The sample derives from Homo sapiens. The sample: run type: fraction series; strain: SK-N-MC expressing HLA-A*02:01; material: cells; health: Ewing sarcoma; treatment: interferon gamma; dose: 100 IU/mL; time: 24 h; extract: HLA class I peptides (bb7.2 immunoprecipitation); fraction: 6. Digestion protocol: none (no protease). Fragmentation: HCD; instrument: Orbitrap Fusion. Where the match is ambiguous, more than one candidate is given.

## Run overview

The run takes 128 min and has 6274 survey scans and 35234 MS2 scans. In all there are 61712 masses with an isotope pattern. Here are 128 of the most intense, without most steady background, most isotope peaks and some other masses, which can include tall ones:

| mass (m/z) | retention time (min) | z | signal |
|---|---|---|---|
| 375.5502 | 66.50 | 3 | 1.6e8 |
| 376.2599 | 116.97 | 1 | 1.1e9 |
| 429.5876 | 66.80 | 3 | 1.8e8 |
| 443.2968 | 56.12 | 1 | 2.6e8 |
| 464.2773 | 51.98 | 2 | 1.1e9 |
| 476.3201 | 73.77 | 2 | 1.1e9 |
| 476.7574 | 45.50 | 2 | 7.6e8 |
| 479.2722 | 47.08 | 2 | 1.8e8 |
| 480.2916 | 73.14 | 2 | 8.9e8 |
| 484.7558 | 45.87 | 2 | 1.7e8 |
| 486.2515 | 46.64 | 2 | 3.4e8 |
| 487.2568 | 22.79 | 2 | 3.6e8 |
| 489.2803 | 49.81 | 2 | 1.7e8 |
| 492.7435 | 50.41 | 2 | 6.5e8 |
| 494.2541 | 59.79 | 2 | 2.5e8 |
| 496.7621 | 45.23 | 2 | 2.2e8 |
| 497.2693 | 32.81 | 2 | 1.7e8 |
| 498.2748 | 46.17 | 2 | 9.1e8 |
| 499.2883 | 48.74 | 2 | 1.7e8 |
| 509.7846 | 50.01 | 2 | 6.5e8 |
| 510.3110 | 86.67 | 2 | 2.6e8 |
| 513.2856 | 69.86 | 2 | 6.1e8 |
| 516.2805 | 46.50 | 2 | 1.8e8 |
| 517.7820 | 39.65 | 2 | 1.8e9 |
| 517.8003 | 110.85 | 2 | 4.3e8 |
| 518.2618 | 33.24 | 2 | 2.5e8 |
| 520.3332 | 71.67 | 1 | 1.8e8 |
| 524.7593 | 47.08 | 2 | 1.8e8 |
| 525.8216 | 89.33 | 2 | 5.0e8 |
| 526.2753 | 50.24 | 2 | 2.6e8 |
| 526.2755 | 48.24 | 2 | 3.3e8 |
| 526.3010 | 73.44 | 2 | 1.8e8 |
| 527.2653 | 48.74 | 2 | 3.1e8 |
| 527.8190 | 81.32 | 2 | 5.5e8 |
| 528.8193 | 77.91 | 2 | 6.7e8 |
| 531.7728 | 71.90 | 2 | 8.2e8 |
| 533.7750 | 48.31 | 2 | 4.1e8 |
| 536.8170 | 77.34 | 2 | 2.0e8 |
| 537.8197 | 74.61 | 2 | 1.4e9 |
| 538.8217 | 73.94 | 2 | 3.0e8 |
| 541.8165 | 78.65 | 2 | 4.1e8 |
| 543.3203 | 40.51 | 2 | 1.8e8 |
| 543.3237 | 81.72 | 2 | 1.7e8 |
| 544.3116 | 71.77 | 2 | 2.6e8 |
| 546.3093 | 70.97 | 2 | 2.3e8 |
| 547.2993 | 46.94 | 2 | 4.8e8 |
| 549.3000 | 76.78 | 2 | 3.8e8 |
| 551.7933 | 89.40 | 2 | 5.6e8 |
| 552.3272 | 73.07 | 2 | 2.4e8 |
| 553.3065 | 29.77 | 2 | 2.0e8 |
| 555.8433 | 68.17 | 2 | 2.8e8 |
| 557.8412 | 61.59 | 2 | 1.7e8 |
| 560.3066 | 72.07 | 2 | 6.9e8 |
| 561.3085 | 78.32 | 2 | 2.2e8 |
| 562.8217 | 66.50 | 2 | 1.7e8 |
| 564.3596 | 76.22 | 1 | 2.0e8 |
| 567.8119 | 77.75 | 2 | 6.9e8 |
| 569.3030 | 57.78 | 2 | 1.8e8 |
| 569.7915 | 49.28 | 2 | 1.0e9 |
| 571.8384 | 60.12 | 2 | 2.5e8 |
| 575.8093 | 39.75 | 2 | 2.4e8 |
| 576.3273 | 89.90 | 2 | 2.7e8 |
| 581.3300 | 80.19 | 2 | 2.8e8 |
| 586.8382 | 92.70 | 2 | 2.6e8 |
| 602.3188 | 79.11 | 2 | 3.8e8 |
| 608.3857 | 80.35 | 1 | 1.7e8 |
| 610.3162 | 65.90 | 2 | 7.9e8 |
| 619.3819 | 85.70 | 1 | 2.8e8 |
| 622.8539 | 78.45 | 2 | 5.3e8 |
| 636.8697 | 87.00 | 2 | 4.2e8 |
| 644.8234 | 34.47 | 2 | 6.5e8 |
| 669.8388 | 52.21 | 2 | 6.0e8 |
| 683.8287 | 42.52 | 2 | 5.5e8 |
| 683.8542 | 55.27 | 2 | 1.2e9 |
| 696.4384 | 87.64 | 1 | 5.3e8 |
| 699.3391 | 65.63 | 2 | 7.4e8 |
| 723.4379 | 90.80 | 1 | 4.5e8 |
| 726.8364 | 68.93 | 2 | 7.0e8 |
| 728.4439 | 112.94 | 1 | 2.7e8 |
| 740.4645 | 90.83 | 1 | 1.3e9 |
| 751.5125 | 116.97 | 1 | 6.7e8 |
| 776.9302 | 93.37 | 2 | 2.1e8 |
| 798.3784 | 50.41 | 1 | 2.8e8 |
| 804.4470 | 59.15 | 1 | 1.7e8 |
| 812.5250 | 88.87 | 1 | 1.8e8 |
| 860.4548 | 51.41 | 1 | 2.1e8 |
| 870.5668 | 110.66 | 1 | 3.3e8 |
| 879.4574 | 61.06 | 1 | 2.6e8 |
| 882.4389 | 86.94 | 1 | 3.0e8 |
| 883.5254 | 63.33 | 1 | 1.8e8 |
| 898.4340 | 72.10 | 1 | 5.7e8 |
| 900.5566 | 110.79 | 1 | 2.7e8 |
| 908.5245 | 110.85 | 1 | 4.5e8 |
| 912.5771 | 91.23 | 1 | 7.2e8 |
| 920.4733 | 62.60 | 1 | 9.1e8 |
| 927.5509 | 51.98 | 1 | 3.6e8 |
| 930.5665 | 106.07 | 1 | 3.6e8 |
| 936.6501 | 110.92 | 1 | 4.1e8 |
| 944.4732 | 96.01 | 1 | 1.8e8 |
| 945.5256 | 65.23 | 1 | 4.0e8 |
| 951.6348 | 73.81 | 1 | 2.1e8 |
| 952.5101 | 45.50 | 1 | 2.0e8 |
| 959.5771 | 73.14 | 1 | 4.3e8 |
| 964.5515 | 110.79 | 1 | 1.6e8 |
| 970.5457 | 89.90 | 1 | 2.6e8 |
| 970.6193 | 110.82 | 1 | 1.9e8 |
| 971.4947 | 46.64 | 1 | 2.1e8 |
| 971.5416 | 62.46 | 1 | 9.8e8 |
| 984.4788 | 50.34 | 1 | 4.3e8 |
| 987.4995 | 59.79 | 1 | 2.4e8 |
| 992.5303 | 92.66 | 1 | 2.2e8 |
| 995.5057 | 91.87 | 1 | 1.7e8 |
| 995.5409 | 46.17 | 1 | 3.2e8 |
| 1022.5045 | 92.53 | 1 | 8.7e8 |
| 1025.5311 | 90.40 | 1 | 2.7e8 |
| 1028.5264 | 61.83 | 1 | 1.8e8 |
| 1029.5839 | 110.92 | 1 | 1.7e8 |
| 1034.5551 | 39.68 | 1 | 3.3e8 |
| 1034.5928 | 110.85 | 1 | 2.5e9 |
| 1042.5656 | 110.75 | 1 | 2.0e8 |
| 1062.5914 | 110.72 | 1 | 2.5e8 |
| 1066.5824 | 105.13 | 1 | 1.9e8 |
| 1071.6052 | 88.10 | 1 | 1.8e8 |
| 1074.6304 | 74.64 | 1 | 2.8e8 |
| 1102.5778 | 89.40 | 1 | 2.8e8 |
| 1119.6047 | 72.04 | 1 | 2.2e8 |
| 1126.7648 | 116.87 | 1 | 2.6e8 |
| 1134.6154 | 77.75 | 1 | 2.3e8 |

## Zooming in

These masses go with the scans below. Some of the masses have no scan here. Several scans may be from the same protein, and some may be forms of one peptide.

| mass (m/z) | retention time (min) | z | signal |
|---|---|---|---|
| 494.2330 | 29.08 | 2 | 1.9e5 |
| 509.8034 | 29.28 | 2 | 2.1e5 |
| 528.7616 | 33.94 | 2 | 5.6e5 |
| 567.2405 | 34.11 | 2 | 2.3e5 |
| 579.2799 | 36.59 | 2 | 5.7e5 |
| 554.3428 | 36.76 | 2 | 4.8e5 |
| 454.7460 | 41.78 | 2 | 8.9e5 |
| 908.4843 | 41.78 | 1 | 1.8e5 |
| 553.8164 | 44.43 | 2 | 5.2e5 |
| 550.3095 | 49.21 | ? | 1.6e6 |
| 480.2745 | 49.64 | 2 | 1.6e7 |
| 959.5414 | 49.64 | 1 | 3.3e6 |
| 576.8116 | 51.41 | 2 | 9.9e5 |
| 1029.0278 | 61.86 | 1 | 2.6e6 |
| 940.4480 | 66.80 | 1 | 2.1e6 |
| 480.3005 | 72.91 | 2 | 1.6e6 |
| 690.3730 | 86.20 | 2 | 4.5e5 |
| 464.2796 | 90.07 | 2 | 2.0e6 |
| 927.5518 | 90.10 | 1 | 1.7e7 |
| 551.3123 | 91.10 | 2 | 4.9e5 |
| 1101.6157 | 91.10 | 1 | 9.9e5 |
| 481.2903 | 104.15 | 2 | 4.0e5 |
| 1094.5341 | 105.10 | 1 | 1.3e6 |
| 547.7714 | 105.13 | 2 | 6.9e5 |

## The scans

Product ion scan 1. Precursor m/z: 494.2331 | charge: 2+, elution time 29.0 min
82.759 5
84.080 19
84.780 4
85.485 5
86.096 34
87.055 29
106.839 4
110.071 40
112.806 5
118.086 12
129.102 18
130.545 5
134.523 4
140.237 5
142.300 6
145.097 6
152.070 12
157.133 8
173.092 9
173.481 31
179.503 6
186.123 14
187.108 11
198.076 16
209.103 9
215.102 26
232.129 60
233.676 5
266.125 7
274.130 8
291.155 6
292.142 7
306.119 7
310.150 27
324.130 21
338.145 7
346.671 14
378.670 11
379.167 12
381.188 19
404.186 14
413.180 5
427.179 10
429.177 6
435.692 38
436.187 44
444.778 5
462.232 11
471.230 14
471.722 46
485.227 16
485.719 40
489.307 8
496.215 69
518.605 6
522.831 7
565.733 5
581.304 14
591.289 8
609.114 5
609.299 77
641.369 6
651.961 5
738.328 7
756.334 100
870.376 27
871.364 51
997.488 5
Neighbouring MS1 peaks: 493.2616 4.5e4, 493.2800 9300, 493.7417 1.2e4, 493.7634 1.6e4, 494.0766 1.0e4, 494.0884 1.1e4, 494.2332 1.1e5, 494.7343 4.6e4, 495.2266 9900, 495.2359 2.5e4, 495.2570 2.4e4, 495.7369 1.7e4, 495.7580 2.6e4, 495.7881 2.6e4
Interpreted peaks:
mz,ion
86.096,Imm-L/I
87.055,Imm-N
110.071,Imm-H
118.086,y1
145.097,a2
173.092,b2
209.103,int HA
215.102,y2-NH3
232.129,y2
292.142,b3-H2O
310.150,b3
324.130,int HAD
378.670,b7²⁺
379.167,y3
381.188,b4
427.179,b8-NH3²⁺
435.692,b8²⁺
462.232,precursor-CH4SO²⁺
485.227,precursor-H2O²⁺
485.719,precursor-NH3²⁺
496.215,b5
581.304,a6
591.289,b6-H2O
609.299,b6
738.328,b7-H2O
756.334,b7
870.376,b8
Shortlist: {"ATHADIM[+15.9949]NV": 0.99}
From: Death-associated protein kinase 1 (DAPK1, P53355)

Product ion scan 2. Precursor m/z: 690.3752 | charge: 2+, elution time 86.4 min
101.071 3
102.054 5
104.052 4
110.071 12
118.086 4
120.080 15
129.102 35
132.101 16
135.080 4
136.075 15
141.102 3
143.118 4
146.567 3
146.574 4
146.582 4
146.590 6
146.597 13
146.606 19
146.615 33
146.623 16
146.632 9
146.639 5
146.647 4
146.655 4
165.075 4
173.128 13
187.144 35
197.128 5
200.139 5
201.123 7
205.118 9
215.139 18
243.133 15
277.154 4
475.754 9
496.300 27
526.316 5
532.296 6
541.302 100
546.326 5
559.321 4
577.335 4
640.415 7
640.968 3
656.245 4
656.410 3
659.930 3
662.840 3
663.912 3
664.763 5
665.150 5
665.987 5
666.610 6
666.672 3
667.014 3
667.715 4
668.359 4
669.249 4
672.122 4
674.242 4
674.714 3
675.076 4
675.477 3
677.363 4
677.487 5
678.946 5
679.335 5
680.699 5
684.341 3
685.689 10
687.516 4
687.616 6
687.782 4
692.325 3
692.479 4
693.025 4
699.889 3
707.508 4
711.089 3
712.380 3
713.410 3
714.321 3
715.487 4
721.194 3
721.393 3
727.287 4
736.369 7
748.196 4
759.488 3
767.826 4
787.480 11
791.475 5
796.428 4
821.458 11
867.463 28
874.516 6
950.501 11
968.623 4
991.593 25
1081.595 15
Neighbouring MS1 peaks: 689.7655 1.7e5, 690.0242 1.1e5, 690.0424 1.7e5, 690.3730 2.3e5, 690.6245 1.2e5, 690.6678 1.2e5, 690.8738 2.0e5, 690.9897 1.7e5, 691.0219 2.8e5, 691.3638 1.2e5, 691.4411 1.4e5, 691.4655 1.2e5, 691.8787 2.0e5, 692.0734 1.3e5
Interpreted peaks: -
Shortlist: unknown

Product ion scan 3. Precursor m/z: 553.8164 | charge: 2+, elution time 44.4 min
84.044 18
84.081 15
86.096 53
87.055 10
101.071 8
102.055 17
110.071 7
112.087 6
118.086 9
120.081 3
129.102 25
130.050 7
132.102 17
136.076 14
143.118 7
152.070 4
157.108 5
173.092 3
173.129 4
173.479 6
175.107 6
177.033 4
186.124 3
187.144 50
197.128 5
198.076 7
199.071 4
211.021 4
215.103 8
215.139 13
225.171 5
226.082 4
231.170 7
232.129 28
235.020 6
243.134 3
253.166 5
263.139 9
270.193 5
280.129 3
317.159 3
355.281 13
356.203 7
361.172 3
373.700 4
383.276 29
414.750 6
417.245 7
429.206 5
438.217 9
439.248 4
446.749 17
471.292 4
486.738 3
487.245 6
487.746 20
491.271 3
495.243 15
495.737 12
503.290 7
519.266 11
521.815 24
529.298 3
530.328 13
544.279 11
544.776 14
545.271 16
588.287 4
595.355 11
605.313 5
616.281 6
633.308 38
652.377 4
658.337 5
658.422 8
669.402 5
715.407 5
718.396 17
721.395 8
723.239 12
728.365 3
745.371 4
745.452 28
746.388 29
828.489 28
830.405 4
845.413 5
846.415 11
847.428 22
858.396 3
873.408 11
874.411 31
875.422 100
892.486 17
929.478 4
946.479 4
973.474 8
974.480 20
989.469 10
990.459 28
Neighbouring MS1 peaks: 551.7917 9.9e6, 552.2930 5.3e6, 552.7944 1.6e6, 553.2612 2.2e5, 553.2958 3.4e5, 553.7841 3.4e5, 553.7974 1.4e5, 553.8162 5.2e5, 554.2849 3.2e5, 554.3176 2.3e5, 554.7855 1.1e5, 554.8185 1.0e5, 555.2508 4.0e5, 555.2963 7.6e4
Interpreted peaks:
mz,ion
84.044,Imm-E-H2O
84.081,Imm-K-NH3
86.096,Imm-L/I
102.055,Imm-E
112.087,Imm-R-NH3
132.102,y1
187.144,a2
197.128,b2-H2O
215.139,b2
243.134,y2-H2O
414.750,y7-CH4SO²⁺
417.245,y3
446.749,y7²⁺
471.292,y8-CH4SO²⁺
503.290,y8²⁺
521.815,precursor-CH4SO²⁺
530.328,y4
658.422,y5
745.452,y6
828.489,y7-CH4SO
892.486,y7
Shortlist: {"TLM[+15.9949]SKLREL": 0.99}
From: Death-associated protein kinase 1 (DAPK1, P53355)

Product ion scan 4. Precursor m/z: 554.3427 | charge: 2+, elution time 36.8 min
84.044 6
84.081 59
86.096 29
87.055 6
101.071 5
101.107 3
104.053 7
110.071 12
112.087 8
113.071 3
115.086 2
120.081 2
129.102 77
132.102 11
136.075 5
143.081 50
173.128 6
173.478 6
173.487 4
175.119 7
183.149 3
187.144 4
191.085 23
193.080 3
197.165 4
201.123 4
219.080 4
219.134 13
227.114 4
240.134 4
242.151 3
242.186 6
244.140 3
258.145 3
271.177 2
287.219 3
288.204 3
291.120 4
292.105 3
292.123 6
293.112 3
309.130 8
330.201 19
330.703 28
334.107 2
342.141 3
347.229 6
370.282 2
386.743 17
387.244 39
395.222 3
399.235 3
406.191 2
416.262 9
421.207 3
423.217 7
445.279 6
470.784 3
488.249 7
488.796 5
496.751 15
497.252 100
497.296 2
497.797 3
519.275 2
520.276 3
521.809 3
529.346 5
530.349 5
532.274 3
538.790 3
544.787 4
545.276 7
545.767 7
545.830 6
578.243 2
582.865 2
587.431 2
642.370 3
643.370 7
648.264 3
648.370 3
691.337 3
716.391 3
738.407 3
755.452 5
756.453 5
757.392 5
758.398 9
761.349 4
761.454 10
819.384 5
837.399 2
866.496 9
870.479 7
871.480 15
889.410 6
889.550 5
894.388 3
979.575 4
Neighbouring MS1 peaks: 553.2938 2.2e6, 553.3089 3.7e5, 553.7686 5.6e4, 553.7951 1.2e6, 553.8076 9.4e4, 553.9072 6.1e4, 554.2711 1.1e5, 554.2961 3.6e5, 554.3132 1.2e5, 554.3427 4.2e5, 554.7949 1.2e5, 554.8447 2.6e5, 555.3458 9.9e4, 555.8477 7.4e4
Interpreted peaks:
mz,ion
84.044,Imm-E-H2O
84.081,Imm-K-NH3
86.096,Imm-L/I
101.107,a1
132.102,y1
136.075,Imm-Y
201.123,y2-H2O
219.134,y2
242.186,b2
330.201,y3-NH3
347.229,y3
370.282,b3
445.279,b7²⁺
488.796,b8²⁺
545.830,precursor-NH3²⁺
738.407,y6
761.454,b6
866.496,y7
889.550,b7
979.575,y8
Shortlist: {"KLKEYVKSL": 0.99}
From: Protein BCAP (ODF2L, Q9ULJ1)

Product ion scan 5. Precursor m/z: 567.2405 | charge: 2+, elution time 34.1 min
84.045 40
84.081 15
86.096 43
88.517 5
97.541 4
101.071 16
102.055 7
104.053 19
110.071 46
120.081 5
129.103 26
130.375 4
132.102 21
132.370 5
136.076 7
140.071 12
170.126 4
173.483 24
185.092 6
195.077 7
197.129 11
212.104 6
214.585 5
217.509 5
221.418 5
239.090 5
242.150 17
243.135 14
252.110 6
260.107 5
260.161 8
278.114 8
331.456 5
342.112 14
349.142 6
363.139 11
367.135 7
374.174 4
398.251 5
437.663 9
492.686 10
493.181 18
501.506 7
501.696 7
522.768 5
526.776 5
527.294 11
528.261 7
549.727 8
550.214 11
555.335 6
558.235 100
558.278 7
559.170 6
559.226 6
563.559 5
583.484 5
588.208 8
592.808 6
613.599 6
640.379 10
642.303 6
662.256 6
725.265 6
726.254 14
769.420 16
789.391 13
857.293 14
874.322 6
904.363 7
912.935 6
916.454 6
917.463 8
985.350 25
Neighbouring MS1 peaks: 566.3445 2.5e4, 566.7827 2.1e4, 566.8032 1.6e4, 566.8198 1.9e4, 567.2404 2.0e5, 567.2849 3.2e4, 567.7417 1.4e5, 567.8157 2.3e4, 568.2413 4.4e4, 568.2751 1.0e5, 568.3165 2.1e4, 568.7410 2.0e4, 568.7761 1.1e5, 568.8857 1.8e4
Interpreted peaks:
mz,ion
84.045,Imm-Q-NH3
86.096,Imm-L/I
101.071,a1
104.053,Imm-M
110.071,Imm-H
132.102,y1
212.104,b2-H2O
242.150,y2-H2O
243.135,y2-NH3
252.110,int NH
260.107,int MQ
260.161,y2
363.139,b6-H2O²⁺
367.135,int DNH
374.174,y3-NH3
437.663,b7²⁺
492.686,b8-H2O²⁺
493.181,b8-NH3²⁺
501.696,b8²⁺
528.261,y4
558.235,precursor-H2O²⁺
588.208,b5-H2O
642.303,y5
725.265,b6-H2O
726.254,b6-NH3
857.293,b7-NH3
874.322,b7
904.363,y7
985.350,b8-NH3
Shortlist: {"QTM[+15.9949]DNHMQL": 0.99}
From: Glutathione S-transferase Mu 1 (GSTM1, P09488)

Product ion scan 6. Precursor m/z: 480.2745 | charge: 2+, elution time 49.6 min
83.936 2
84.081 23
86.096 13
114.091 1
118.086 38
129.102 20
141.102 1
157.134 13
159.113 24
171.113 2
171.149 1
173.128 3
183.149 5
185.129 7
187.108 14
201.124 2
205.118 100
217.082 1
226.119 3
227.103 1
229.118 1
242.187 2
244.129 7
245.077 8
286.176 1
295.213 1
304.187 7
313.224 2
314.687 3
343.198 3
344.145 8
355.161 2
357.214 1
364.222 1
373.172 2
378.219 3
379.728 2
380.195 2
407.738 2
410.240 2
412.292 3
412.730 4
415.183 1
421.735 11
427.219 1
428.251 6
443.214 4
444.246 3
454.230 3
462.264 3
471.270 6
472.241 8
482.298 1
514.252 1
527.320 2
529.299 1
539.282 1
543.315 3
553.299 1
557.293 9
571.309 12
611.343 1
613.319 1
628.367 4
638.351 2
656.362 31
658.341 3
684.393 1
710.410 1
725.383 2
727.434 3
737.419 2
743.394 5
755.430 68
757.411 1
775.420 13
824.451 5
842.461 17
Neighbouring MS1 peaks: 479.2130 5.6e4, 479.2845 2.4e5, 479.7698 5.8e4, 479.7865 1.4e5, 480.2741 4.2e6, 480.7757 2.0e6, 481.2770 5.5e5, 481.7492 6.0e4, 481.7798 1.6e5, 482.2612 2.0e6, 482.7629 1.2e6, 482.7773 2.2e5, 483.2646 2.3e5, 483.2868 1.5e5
Interpreted peaks:
mz,ion
84.081,Imm-K-NH3
86.096,Imm-L/I
118.086,y1
157.134,a2
185.129,b2
187.108,y2-H2O
201.124,int EV-CO
205.118,y2
217.082,int DE-CO
229.118,int EV
242.187,int LK
244.129,int KD
245.077,int DE
286.176,y3-H2O
295.213,b3-H2O
304.187,y3
313.224,b3
344.145,int DEV
355.161,int KDE-H2O
357.214,int LKD
373.172,int KDE
378.219,b7²⁺
410.240,b4-H2O
412.730,b8-H2O²⁺
421.735,b8²⁺
428.251,b4
443.214,int DEVV
471.270,precursor-H2O²⁺
472.241,int KDEV
529.299,a5
539.282,b5-H2O
557.293,b5
628.367,a6
638.351,b6-H2O
656.362,b6
727.434,a7
737.419,b7-H2O
755.430,b7
757.411,y7-H2O
775.420,y7
824.451,b8-H2O
842.461,b8
Shortlist: {"ALKDEVVSV": 0.99}
From: Protein BCAP (ODF2L, Q9ULJ1)

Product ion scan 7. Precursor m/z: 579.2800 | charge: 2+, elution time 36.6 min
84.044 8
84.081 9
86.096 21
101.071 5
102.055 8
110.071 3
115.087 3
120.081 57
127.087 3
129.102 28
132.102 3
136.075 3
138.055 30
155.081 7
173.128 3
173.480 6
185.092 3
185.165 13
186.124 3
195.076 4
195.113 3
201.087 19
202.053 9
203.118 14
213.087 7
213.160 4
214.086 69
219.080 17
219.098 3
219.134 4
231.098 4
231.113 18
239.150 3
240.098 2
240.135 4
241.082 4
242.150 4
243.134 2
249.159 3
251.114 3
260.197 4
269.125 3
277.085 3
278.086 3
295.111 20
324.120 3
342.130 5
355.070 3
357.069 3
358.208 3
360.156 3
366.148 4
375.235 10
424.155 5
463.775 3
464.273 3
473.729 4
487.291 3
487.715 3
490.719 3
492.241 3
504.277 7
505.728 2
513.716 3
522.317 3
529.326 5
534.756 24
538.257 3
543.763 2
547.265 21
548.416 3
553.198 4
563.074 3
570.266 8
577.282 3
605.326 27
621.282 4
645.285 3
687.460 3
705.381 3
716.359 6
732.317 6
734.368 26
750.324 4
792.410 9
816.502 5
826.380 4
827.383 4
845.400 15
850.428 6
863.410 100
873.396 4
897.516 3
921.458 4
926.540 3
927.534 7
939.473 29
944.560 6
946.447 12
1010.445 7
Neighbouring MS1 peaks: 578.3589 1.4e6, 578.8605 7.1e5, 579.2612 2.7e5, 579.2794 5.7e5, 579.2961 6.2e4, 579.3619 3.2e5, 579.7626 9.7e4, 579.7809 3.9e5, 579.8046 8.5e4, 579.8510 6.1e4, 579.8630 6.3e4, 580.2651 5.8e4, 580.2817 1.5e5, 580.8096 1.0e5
Interpreted peaks:
mz,ion
84.044,Imm-E-H2O
84.081,Imm-K-NH3
86.096,Imm-L/I
102.055,Imm-E
120.081,Imm-F
155.081,b2-CH4SO
201.087,y2-H2O
219.080,b2
219.098,y2
366.148,b3
534.756,b10²⁺
543.763,y10²⁺
570.266,precursor-H2O²⁺
577.282,y6
705.381,y7
792.410,y8
826.380,b8
921.458,b9-H2O
939.473,b9
Shortlist: {"AM[+15.9949]FSKTGSLEA": 0.99}
From: Proteasome activator complex subunit 4 (PSME4, Q14997)
Likely also present: FM[+15.9949]EETERSL (2+, m/z 579.26): y1 132.102, y2 219.134, b2 295.111, y3 375.235, b3 424.155, y4 504.277, b4 553.198, y5 605.326, y6 734.368, y7 863.410, y8 1010.445

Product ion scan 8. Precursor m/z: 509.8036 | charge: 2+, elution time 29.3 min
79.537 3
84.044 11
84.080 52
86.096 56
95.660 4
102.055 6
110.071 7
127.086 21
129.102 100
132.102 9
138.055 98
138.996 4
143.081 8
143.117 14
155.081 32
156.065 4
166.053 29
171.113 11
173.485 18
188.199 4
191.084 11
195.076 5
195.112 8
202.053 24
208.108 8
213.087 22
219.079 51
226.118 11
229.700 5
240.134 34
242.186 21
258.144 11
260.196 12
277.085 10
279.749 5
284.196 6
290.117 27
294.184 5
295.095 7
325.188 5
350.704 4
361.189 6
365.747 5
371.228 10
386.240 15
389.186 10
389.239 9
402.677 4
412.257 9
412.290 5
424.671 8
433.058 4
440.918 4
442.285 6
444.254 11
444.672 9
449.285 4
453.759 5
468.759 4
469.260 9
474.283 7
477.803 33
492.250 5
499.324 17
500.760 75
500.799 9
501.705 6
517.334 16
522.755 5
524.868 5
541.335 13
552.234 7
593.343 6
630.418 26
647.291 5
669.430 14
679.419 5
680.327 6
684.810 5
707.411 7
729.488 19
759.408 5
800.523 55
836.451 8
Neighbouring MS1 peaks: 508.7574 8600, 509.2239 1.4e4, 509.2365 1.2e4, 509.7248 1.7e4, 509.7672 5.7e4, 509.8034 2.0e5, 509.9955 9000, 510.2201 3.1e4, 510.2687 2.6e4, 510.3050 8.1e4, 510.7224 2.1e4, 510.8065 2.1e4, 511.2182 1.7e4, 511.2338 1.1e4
Interpreted peaks:
mz,ion
84.044,Imm-E-H2O
84.080,Imm-K-NH3
86.096,Imm-L/I
102.055,Imm-E
132.102,y1
155.081,b2-CH4SO
191.084,a2
219.079,b2
226.118,b3-CH4SO
242.186,y2-H2O
260.196,y2
284.196,int AVI
290.117,b3
325.188,b4-CH4SO
361.189,a4
371.228,y3-H2O
386.240,int KEK
389.186,b4
389.239,y3
412.290,int AVIK
442.285,y8-CH4SO²⁺
444.254,b8²⁺
474.283,y8²⁺
477.803,precursor-CH4SO²⁺
499.324,y4-H2O
500.799,precursor-H2O²⁺
517.334,y4
630.418,y5
729.488,y6
759.408,b7
800.523,y7
Shortlist: {"AM[+15.9949]AVIKEKI": 0.99}
From: Eukaryotic translation initiation factor 2 subunit 1 (EIF2S1, P05198)

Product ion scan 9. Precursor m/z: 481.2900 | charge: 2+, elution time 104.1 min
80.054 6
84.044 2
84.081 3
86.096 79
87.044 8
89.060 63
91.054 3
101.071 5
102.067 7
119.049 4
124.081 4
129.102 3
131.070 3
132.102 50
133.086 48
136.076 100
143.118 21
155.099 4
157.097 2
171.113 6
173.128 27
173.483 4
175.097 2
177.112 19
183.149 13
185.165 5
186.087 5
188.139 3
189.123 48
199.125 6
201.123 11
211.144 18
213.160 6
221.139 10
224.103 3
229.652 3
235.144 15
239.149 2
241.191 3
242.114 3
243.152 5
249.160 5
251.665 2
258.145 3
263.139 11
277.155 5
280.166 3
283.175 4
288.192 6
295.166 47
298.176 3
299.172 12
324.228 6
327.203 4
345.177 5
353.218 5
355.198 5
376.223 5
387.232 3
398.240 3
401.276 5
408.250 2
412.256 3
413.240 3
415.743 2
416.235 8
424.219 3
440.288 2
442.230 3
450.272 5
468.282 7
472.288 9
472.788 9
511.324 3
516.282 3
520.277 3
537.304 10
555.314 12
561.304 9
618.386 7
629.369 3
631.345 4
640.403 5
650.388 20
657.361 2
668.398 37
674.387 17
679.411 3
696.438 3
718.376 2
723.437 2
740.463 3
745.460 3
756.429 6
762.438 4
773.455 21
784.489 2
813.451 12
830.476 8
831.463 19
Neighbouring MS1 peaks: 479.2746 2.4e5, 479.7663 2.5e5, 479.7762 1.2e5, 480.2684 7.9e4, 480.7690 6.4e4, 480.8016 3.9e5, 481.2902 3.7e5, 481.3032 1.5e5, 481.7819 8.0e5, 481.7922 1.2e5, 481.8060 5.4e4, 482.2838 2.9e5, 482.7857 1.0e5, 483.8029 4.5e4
Interpreted peaks:
mz,ion
84.044,Imm-Q-NH3
86.096,Imm-L/I
101.071,Imm-Q
132.102,y1
136.076,Imm-Y
171.113,y2-H2O
189.123,y2
235.144,a2
263.139,b2
288.192,y3
299.172,int LGQ
376.223,b3
398.240,int VLGQ
401.276,y4
412.256,int LGQL
472.288,precursor-H2O²⁺
472.788,precursor-H2O²⁺ iso1
561.304,b5
657.361,b6-NH3
674.387,b6
745.460,a7
756.429,b7-NH3
773.455,b7
813.451,b8-NH3
830.476,b8
Shortlist: {"YVLGQLVGL": 0.99}
From: Dual specificity protein kinase TTK (TTK, P33981)

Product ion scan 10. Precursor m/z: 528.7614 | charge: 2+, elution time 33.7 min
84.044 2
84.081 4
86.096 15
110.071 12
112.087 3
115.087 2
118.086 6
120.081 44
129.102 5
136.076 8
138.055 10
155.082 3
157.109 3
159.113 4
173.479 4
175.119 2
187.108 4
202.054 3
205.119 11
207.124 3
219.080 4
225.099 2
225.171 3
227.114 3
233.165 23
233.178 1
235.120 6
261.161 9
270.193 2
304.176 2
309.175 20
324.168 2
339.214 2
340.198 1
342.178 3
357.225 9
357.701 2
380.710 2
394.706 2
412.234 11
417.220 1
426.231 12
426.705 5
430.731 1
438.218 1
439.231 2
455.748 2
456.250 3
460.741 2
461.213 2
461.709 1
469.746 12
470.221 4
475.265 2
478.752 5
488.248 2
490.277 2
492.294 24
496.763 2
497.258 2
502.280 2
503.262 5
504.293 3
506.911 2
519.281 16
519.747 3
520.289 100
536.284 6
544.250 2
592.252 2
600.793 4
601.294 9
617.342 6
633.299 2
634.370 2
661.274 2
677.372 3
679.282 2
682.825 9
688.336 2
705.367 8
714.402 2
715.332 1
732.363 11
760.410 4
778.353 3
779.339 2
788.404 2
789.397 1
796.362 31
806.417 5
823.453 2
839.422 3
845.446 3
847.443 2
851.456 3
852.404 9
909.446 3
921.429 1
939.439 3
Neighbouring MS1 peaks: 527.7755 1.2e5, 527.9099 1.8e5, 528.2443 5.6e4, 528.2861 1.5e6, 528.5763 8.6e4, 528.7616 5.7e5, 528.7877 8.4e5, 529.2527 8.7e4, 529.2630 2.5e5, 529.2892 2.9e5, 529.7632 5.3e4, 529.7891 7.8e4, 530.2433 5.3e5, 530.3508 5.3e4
Interpreted peaks:
mz,ion
86.096,Imm-L/I
112.087,Imm-R-NH3
118.086,y1
120.081,Imm-F
187.108,y2-H2O
205.119,y2
233.165,a2
261.161,b2
426.705,b7²⁺
461.213,b8-H2O²⁺
461.709,b8-NH3²⁺
470.221,b8²⁺
496.763,precursor-CH4SO²⁺
504.293,b4
677.372,a6
688.336,b6-NH3
705.367,b6
732.363,y7-CH4SO
778.353,y7-H2O
779.339,y7-NH3
788.404,b7-CH4SO
796.362,y7
845.446,y8-CH4SO
852.404,b7
909.446,y8
921.429,b8-H2O
939.439,b8
Shortlist: {"FLSRSNM[+15.9949]SV": 0.99}
From: Death-associated protein kinase 1 (DAPK1, P53355)
Likely also present: RLSYPPHSV (2+, m/z 528.29): b2 270.193, y3 342.178, b3 357.225, y4 439.231, b4 520.289, y5 536.284, b5 617.342, b7 851.456

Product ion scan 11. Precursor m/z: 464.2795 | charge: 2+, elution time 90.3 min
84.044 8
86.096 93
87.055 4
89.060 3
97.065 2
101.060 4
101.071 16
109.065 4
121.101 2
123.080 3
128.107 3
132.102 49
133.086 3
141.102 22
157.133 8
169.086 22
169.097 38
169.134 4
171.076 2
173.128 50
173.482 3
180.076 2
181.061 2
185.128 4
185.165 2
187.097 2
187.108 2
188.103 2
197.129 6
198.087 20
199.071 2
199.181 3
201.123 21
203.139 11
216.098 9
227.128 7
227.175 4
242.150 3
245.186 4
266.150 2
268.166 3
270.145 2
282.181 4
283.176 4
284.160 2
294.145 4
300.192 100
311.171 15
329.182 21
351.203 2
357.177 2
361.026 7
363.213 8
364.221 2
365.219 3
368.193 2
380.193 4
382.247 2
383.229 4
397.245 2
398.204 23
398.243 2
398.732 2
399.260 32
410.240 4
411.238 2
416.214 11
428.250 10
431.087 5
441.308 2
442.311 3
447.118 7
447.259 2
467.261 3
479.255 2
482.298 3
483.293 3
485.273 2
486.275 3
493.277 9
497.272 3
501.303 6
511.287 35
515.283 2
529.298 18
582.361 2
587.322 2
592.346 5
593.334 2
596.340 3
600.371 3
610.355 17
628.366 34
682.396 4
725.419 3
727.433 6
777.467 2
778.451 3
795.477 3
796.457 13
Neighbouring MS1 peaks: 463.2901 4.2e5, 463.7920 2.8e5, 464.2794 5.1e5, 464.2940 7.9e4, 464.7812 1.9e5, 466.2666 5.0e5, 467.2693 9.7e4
Interpreted peaks:
mz,ion
84.044,Imm-Q-NH3
86.096,Imm-L/I
101.071,Imm-Q
132.102,y1
141.102,int PA-CO
169.097,int PA
169.134,int VP-CO
173.128,a2
185.128,y2-H2O
188.103,int QS-CO
197.129,int VP
198.087,int QS-H2O
201.123,b2
203.139,y2
216.098,int QS
242.150,int IQ
268.166,int VPA
282.181,y3-H2O
300.192,y3
311.171,b3-H2O
329.182,b3
397.245,int SIVP
398.204,b4-H2O
399.260,y4
416.214,b4
428.250,int QSIV
501.303,a5
511.287,b5-H2O
529.298,b5
600.371,a6
610.355,b6-H2O
628.366,b6
725.419,b7
727.433,y7
778.451,b8-H2O
796.457,b8
Shortlist: {"SIQSIVPAL": 0.99}
From: 60 kDa heat shock protein, mitochondrial (HSPD1, P10809)

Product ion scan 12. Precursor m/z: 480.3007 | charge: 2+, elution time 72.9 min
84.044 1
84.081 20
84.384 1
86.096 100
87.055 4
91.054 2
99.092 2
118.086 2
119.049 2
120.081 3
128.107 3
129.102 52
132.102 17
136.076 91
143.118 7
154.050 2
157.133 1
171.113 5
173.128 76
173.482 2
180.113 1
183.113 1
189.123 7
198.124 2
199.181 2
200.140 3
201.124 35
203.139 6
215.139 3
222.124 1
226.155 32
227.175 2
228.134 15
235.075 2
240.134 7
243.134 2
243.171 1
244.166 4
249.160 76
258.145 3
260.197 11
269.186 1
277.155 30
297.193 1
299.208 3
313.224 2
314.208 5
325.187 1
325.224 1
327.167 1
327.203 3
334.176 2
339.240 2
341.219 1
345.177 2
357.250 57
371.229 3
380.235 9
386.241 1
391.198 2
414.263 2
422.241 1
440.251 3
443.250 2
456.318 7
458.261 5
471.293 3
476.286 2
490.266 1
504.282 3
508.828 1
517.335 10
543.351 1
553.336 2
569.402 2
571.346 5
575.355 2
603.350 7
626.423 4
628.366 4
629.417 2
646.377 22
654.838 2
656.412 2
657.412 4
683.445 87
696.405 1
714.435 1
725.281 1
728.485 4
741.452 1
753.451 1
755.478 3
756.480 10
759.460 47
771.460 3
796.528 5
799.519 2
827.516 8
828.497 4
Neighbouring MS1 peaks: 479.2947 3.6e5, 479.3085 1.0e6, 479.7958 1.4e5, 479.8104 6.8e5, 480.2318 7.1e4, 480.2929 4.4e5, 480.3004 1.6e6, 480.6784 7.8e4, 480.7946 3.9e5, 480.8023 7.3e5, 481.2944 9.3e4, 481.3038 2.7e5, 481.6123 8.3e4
Interpreted peaks:
mz,ion
84.081,Imm-K-NH3
86.096,Imm-L/I
132.102,y1
136.076,Imm-Y
143.118,int IG-CO
171.113,int IG
226.155,int PK
228.134,int IGG
243.171,y2-NH3
249.160,a2
260.197,y2
277.155,b2
325.224,int VPK
327.203,int GGLV
334.176,b3
339.240,y3-H2O
341.219,int IGGL
357.250,y3
391.198,b4
456.318,y4
471.293,precursor-H2O²⁺
476.286,a5
504.282,b5
569.402,y5
575.355,a6
603.350,b6
626.423,y6
683.445,y7
796.528,y8
828.497,b8
Shortlist: {"YIGGLVPKL": 0.99}
From: Calcium-independent phospholipase A2-gamma (PNPLA8, Q9NP80)
Likely also present: SLLEKSLGL (2+, m/z 480.29): y2 189.123, b2 201.124, b3 314.208, b4 443.250, y5 517.335, b5 571.346, y6 646.377, y7 759.460, b7 771.460

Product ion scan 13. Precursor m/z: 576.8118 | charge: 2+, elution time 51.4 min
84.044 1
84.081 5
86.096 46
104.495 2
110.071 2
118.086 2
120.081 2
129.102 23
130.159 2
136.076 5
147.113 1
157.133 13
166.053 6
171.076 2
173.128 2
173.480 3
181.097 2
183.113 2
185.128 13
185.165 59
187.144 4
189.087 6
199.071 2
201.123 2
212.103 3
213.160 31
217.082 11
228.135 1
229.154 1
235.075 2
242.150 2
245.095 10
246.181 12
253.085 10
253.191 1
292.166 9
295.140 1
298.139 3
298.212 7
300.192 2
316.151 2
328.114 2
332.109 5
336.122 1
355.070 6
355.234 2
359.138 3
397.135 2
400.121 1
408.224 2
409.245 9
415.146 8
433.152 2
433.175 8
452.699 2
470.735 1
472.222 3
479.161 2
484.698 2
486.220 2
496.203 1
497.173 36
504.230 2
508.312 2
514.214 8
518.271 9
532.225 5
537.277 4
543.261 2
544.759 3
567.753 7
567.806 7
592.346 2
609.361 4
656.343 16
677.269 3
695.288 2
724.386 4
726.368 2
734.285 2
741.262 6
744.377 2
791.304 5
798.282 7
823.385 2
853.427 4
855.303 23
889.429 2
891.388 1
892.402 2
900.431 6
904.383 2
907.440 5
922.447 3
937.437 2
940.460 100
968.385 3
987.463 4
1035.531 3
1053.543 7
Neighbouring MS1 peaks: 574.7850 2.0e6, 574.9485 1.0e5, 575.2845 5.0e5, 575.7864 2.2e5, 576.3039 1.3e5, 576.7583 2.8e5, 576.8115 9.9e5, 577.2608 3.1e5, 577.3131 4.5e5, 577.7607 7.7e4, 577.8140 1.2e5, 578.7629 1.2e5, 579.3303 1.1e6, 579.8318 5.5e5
Interpreted peaks:
mz,ion
84.044,Imm-E-H2O
84.081,Imm-K-NH3
86.096,Imm-L/I
118.086,y1
136.076,Imm-Y
173.128,int IS-CO
183.113,int IS-H2O
185.165,a2
189.087,int SE-CO
199.071,int SE-H2O
201.123,int IS
213.160,b2
217.082,int SE
229.154,y2-NH3
246.181,y2
292.166,int YK
298.139,int DTV-H2O
300.192,b3
316.151,int DTV
332.109,int SED
409.245,y3
470.735,y8²⁺
508.312,y4
518.271,b9²⁺
567.806,precursor-H2O²⁺
609.361,y5
724.386,y6
726.368,b7-H2O
744.377,b7
853.427,y7
889.429,b8-H2O
907.440,b8
922.447,y8-H2O
940.460,y8
1035.531,b9
1053.543,y9
Shortlist: {"VISEDTVYKV": 0.99}
From: WD repeat-containing protein 76 (WDR76, Q9H967)

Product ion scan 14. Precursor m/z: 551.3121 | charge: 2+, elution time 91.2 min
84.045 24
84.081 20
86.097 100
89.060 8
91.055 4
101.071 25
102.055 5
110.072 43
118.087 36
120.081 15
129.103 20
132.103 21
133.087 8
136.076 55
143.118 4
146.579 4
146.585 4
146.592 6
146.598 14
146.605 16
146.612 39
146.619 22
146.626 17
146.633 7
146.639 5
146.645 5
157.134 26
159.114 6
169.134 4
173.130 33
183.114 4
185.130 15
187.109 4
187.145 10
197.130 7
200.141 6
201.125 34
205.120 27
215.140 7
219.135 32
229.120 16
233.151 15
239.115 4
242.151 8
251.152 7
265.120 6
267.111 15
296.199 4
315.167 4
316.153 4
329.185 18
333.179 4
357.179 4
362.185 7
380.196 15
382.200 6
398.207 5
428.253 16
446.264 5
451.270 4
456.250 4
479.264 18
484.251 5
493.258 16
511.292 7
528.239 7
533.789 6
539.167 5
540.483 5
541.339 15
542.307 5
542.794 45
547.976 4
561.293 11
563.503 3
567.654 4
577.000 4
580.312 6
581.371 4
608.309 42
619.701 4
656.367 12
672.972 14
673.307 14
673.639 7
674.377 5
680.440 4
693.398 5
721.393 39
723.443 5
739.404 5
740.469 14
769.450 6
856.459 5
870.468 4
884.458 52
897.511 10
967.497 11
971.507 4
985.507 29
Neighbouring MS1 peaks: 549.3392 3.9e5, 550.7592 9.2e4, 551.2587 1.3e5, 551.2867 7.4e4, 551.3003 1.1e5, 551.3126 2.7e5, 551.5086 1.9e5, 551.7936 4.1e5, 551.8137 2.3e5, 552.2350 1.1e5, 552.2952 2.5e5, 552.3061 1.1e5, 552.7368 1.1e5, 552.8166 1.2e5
Interpreted peaks:
mz,ion
84.045,Imm-Q-NH3
86.097,Imm-L/I
101.071,Imm-Q
118.087,y1
173.130,a2
183.114,b2-H2O
187.109,y2-H2O
201.125,b2
205.120,y2
315.167,y3-H2O
316.153,y3-NH3
329.185,b3
333.179,y3
357.179,int DLQ
428.253,b4
446.264,y4
456.250,int QVLD
541.339,b5
542.307,precursor-H2O²⁺
561.293,y5
656.367,b6
674.377,y6
769.450,b7
897.511,b8
Shortlist: {"SLQVLDLQSV": 0.99}
From: Chromobox protein homolog 2 (CBX2, Q14781)

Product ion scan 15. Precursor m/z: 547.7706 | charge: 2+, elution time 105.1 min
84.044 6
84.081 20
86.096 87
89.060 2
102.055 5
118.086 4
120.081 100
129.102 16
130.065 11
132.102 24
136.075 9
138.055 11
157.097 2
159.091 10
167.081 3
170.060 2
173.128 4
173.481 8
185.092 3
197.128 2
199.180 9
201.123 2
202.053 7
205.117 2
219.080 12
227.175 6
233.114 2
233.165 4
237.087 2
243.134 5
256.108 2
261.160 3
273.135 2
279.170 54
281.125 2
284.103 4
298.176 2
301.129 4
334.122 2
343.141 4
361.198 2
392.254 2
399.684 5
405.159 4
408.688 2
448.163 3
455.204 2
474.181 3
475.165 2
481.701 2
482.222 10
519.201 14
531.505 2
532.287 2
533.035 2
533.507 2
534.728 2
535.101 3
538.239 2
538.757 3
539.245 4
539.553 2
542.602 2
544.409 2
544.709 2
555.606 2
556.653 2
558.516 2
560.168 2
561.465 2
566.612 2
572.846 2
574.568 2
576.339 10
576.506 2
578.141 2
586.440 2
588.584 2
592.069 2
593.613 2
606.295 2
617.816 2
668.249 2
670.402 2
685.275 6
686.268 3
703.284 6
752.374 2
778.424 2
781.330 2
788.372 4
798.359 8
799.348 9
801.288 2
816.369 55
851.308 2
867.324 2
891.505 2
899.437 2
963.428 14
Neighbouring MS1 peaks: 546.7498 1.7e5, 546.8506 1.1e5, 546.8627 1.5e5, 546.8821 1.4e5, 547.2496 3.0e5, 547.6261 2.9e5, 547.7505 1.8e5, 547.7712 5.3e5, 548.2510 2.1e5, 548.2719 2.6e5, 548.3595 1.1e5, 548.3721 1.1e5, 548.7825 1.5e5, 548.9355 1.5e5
Interpreted peaks:
mz,ion
86.096,Imm-L/I
120.081,Imm-F
132.102,y1
157.097,int PS-CO
159.091,Imm-W
167.081,int PS-H2O
173.128,int SI-CO
185.092,int PS
201.123,int SI
219.080,b2
261.160,y2-H2O
273.135,int WN-CO
279.170,y2
298.176,int PSI
301.129,int WN
334.122,int M[+15.9949]W
392.254,y3
405.159,b3
448.163,int M[+15.9949]WN
455.204,b4-CH4SO
519.201,b4
576.339,y5
685.275,b6-H2O
703.284,b6
752.374,b7-CH4SO
788.372,a7
798.359,b7-H2O
799.348,b7-NH3
816.369,b7
899.437,b8-CH4SO
Shortlist: {"AM[+15.9949]WNPSIFL": 0.99}
From: tRNA-dihydrouridine(20) synthase [NAD(P)+]-like (DUS2, Q9NX74)

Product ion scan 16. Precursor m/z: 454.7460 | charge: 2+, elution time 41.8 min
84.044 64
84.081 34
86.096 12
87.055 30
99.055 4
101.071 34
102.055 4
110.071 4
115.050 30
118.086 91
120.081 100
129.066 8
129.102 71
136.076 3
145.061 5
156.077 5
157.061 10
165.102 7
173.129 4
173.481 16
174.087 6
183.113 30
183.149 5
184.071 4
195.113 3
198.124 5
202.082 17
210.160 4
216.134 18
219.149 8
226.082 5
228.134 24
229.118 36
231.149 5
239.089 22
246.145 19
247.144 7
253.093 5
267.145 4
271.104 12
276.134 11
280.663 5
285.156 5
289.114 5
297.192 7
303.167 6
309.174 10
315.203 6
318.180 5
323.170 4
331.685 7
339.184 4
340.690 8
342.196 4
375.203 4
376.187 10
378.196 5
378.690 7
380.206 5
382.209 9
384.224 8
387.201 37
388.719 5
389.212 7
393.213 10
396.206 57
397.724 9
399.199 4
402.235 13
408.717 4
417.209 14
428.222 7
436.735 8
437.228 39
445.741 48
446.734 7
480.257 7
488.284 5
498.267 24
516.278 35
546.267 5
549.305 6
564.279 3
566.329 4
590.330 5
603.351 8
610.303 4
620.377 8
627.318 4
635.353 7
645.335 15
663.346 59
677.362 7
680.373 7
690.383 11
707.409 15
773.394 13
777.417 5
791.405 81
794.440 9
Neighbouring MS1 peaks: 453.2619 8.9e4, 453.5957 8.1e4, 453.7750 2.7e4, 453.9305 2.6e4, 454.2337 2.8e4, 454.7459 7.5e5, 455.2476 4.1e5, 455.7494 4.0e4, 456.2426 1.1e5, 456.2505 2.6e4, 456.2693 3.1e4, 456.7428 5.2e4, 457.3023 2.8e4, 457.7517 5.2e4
Interpreted peaks:
mz,ion
84.044,Imm-Q-NH3
84.081,Imm-K-NH3
87.055,a2
101.071,Imm-Q
115.050,b2
118.086,y1
120.081,Imm-F
145.061,int GS
174.087,a3
184.071,b3-H2O
198.124,int SK-H2O
202.082,b3
216.134,int SK
219.149,int VF-CO
228.134,y2-H2O
229.118,y2-NH3
246.145,y2
247.144,int VF
271.104,b4-H2O
276.134,int FQ
285.156,int SSK-H2O
289.114,b4
297.192,int SKV-H2O
303.167,int SSK
315.203,int SKV
323.170,b7-H2O²⁺
375.203,y3-H2O
376.187,y3-NH3
387.201,b8-H2O²⁺
388.719,y7-H2O²⁺
389.212,y7-NH3²⁺
393.213,y3
396.206,b8²⁺
397.724,y7²⁺
399.199,b5-H2O
402.235,int SSKV
417.209,b5
445.741,precursor-H2O²⁺
488.284,a6
498.267,b6-H2O
516.278,b6
603.351,y5-NH3
620.377,y5
635.353,a7
645.335,b7-H2O
663.346,b7
690.383,y6-NH3
707.409,y6
773.394,b8-H2O
777.417,y7-NH3
791.405,b8
794.440,y7
Shortlist: {"GGSSKVFQV": 0.99}
From: Dual specificity protein kinase TTK (TTK, P33981)

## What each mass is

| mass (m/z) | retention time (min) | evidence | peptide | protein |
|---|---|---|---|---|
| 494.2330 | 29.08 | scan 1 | ATHADIM[+15.9949]NV | DAPK1 |
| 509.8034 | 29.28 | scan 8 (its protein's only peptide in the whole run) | AM[+15.9949]AVIKEKI | EIF2S1 (rests on one peptide) |
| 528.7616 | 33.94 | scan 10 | FLSRSNM[+15.9949]SV | DAPK1 |
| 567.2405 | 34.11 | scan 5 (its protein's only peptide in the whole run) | QTM[+15.9949]DNHMQL | GSTM1 (rests on one peptide) |
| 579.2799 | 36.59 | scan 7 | AM[+15.9949]FSKTGSLEA | PSME4 |
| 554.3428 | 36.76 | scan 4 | KLKEYVKSL | ODF2L |
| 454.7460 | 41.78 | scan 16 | GGSSKVFQV | TTK |
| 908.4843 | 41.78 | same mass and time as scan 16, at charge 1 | GGSSKVFQV | TTK |
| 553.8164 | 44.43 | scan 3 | TLM[+15.9949]SKLREL | DAPK1 |
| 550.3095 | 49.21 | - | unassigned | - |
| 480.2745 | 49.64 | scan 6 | ALKDEVVSV | ODF2L |
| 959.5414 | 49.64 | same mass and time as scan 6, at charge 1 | ALKDEVVSV | ODF2L |
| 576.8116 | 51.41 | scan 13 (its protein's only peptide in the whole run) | VISEDTVYKV | WDR76 (rests on one peptide) |
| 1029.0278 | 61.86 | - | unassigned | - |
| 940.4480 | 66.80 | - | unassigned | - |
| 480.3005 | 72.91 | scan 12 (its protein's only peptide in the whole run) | YIGGLVPKL | PNPLA8 (rests on one peptide) |
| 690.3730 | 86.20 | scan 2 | unassigned | - |
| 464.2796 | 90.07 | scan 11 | SIQSIVPAL | HSPD1 |
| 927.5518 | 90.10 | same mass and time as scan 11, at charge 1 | SIQSIVPAL | HSPD1 |
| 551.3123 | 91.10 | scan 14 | SLQVLDLQSV | CBX2 |
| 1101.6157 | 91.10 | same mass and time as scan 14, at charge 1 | SLQVLDLQSV | CBX2 |
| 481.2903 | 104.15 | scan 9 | YVLGQLVGL | TTK |
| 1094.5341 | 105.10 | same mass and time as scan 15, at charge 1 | AM[+15.9949]WNPSIFL | DUS2 |
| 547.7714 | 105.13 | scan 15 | AM[+15.9949]WNPSIFL | DUS2 |

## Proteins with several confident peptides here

- Scans 1, 3 and 10: 3 peptides of Death-associated protein kinase 1 (DAPK1, P53355). These scans cover residues 322-330, 886-894 and 1375-1383 of its 1430 residues.
- Scans 4 and 6: 2 peptides of Protein BCAP (ODF2L, Q9ULJ1). These scans cover residues 202-210 and 386-394 of its 636 residues.
- Scans 9 and 16: 2 peptides of Dual specificity protein kinase TTK (TTK, P33981). These scans cover residues 534-542 and 811-819 of its 857 residues.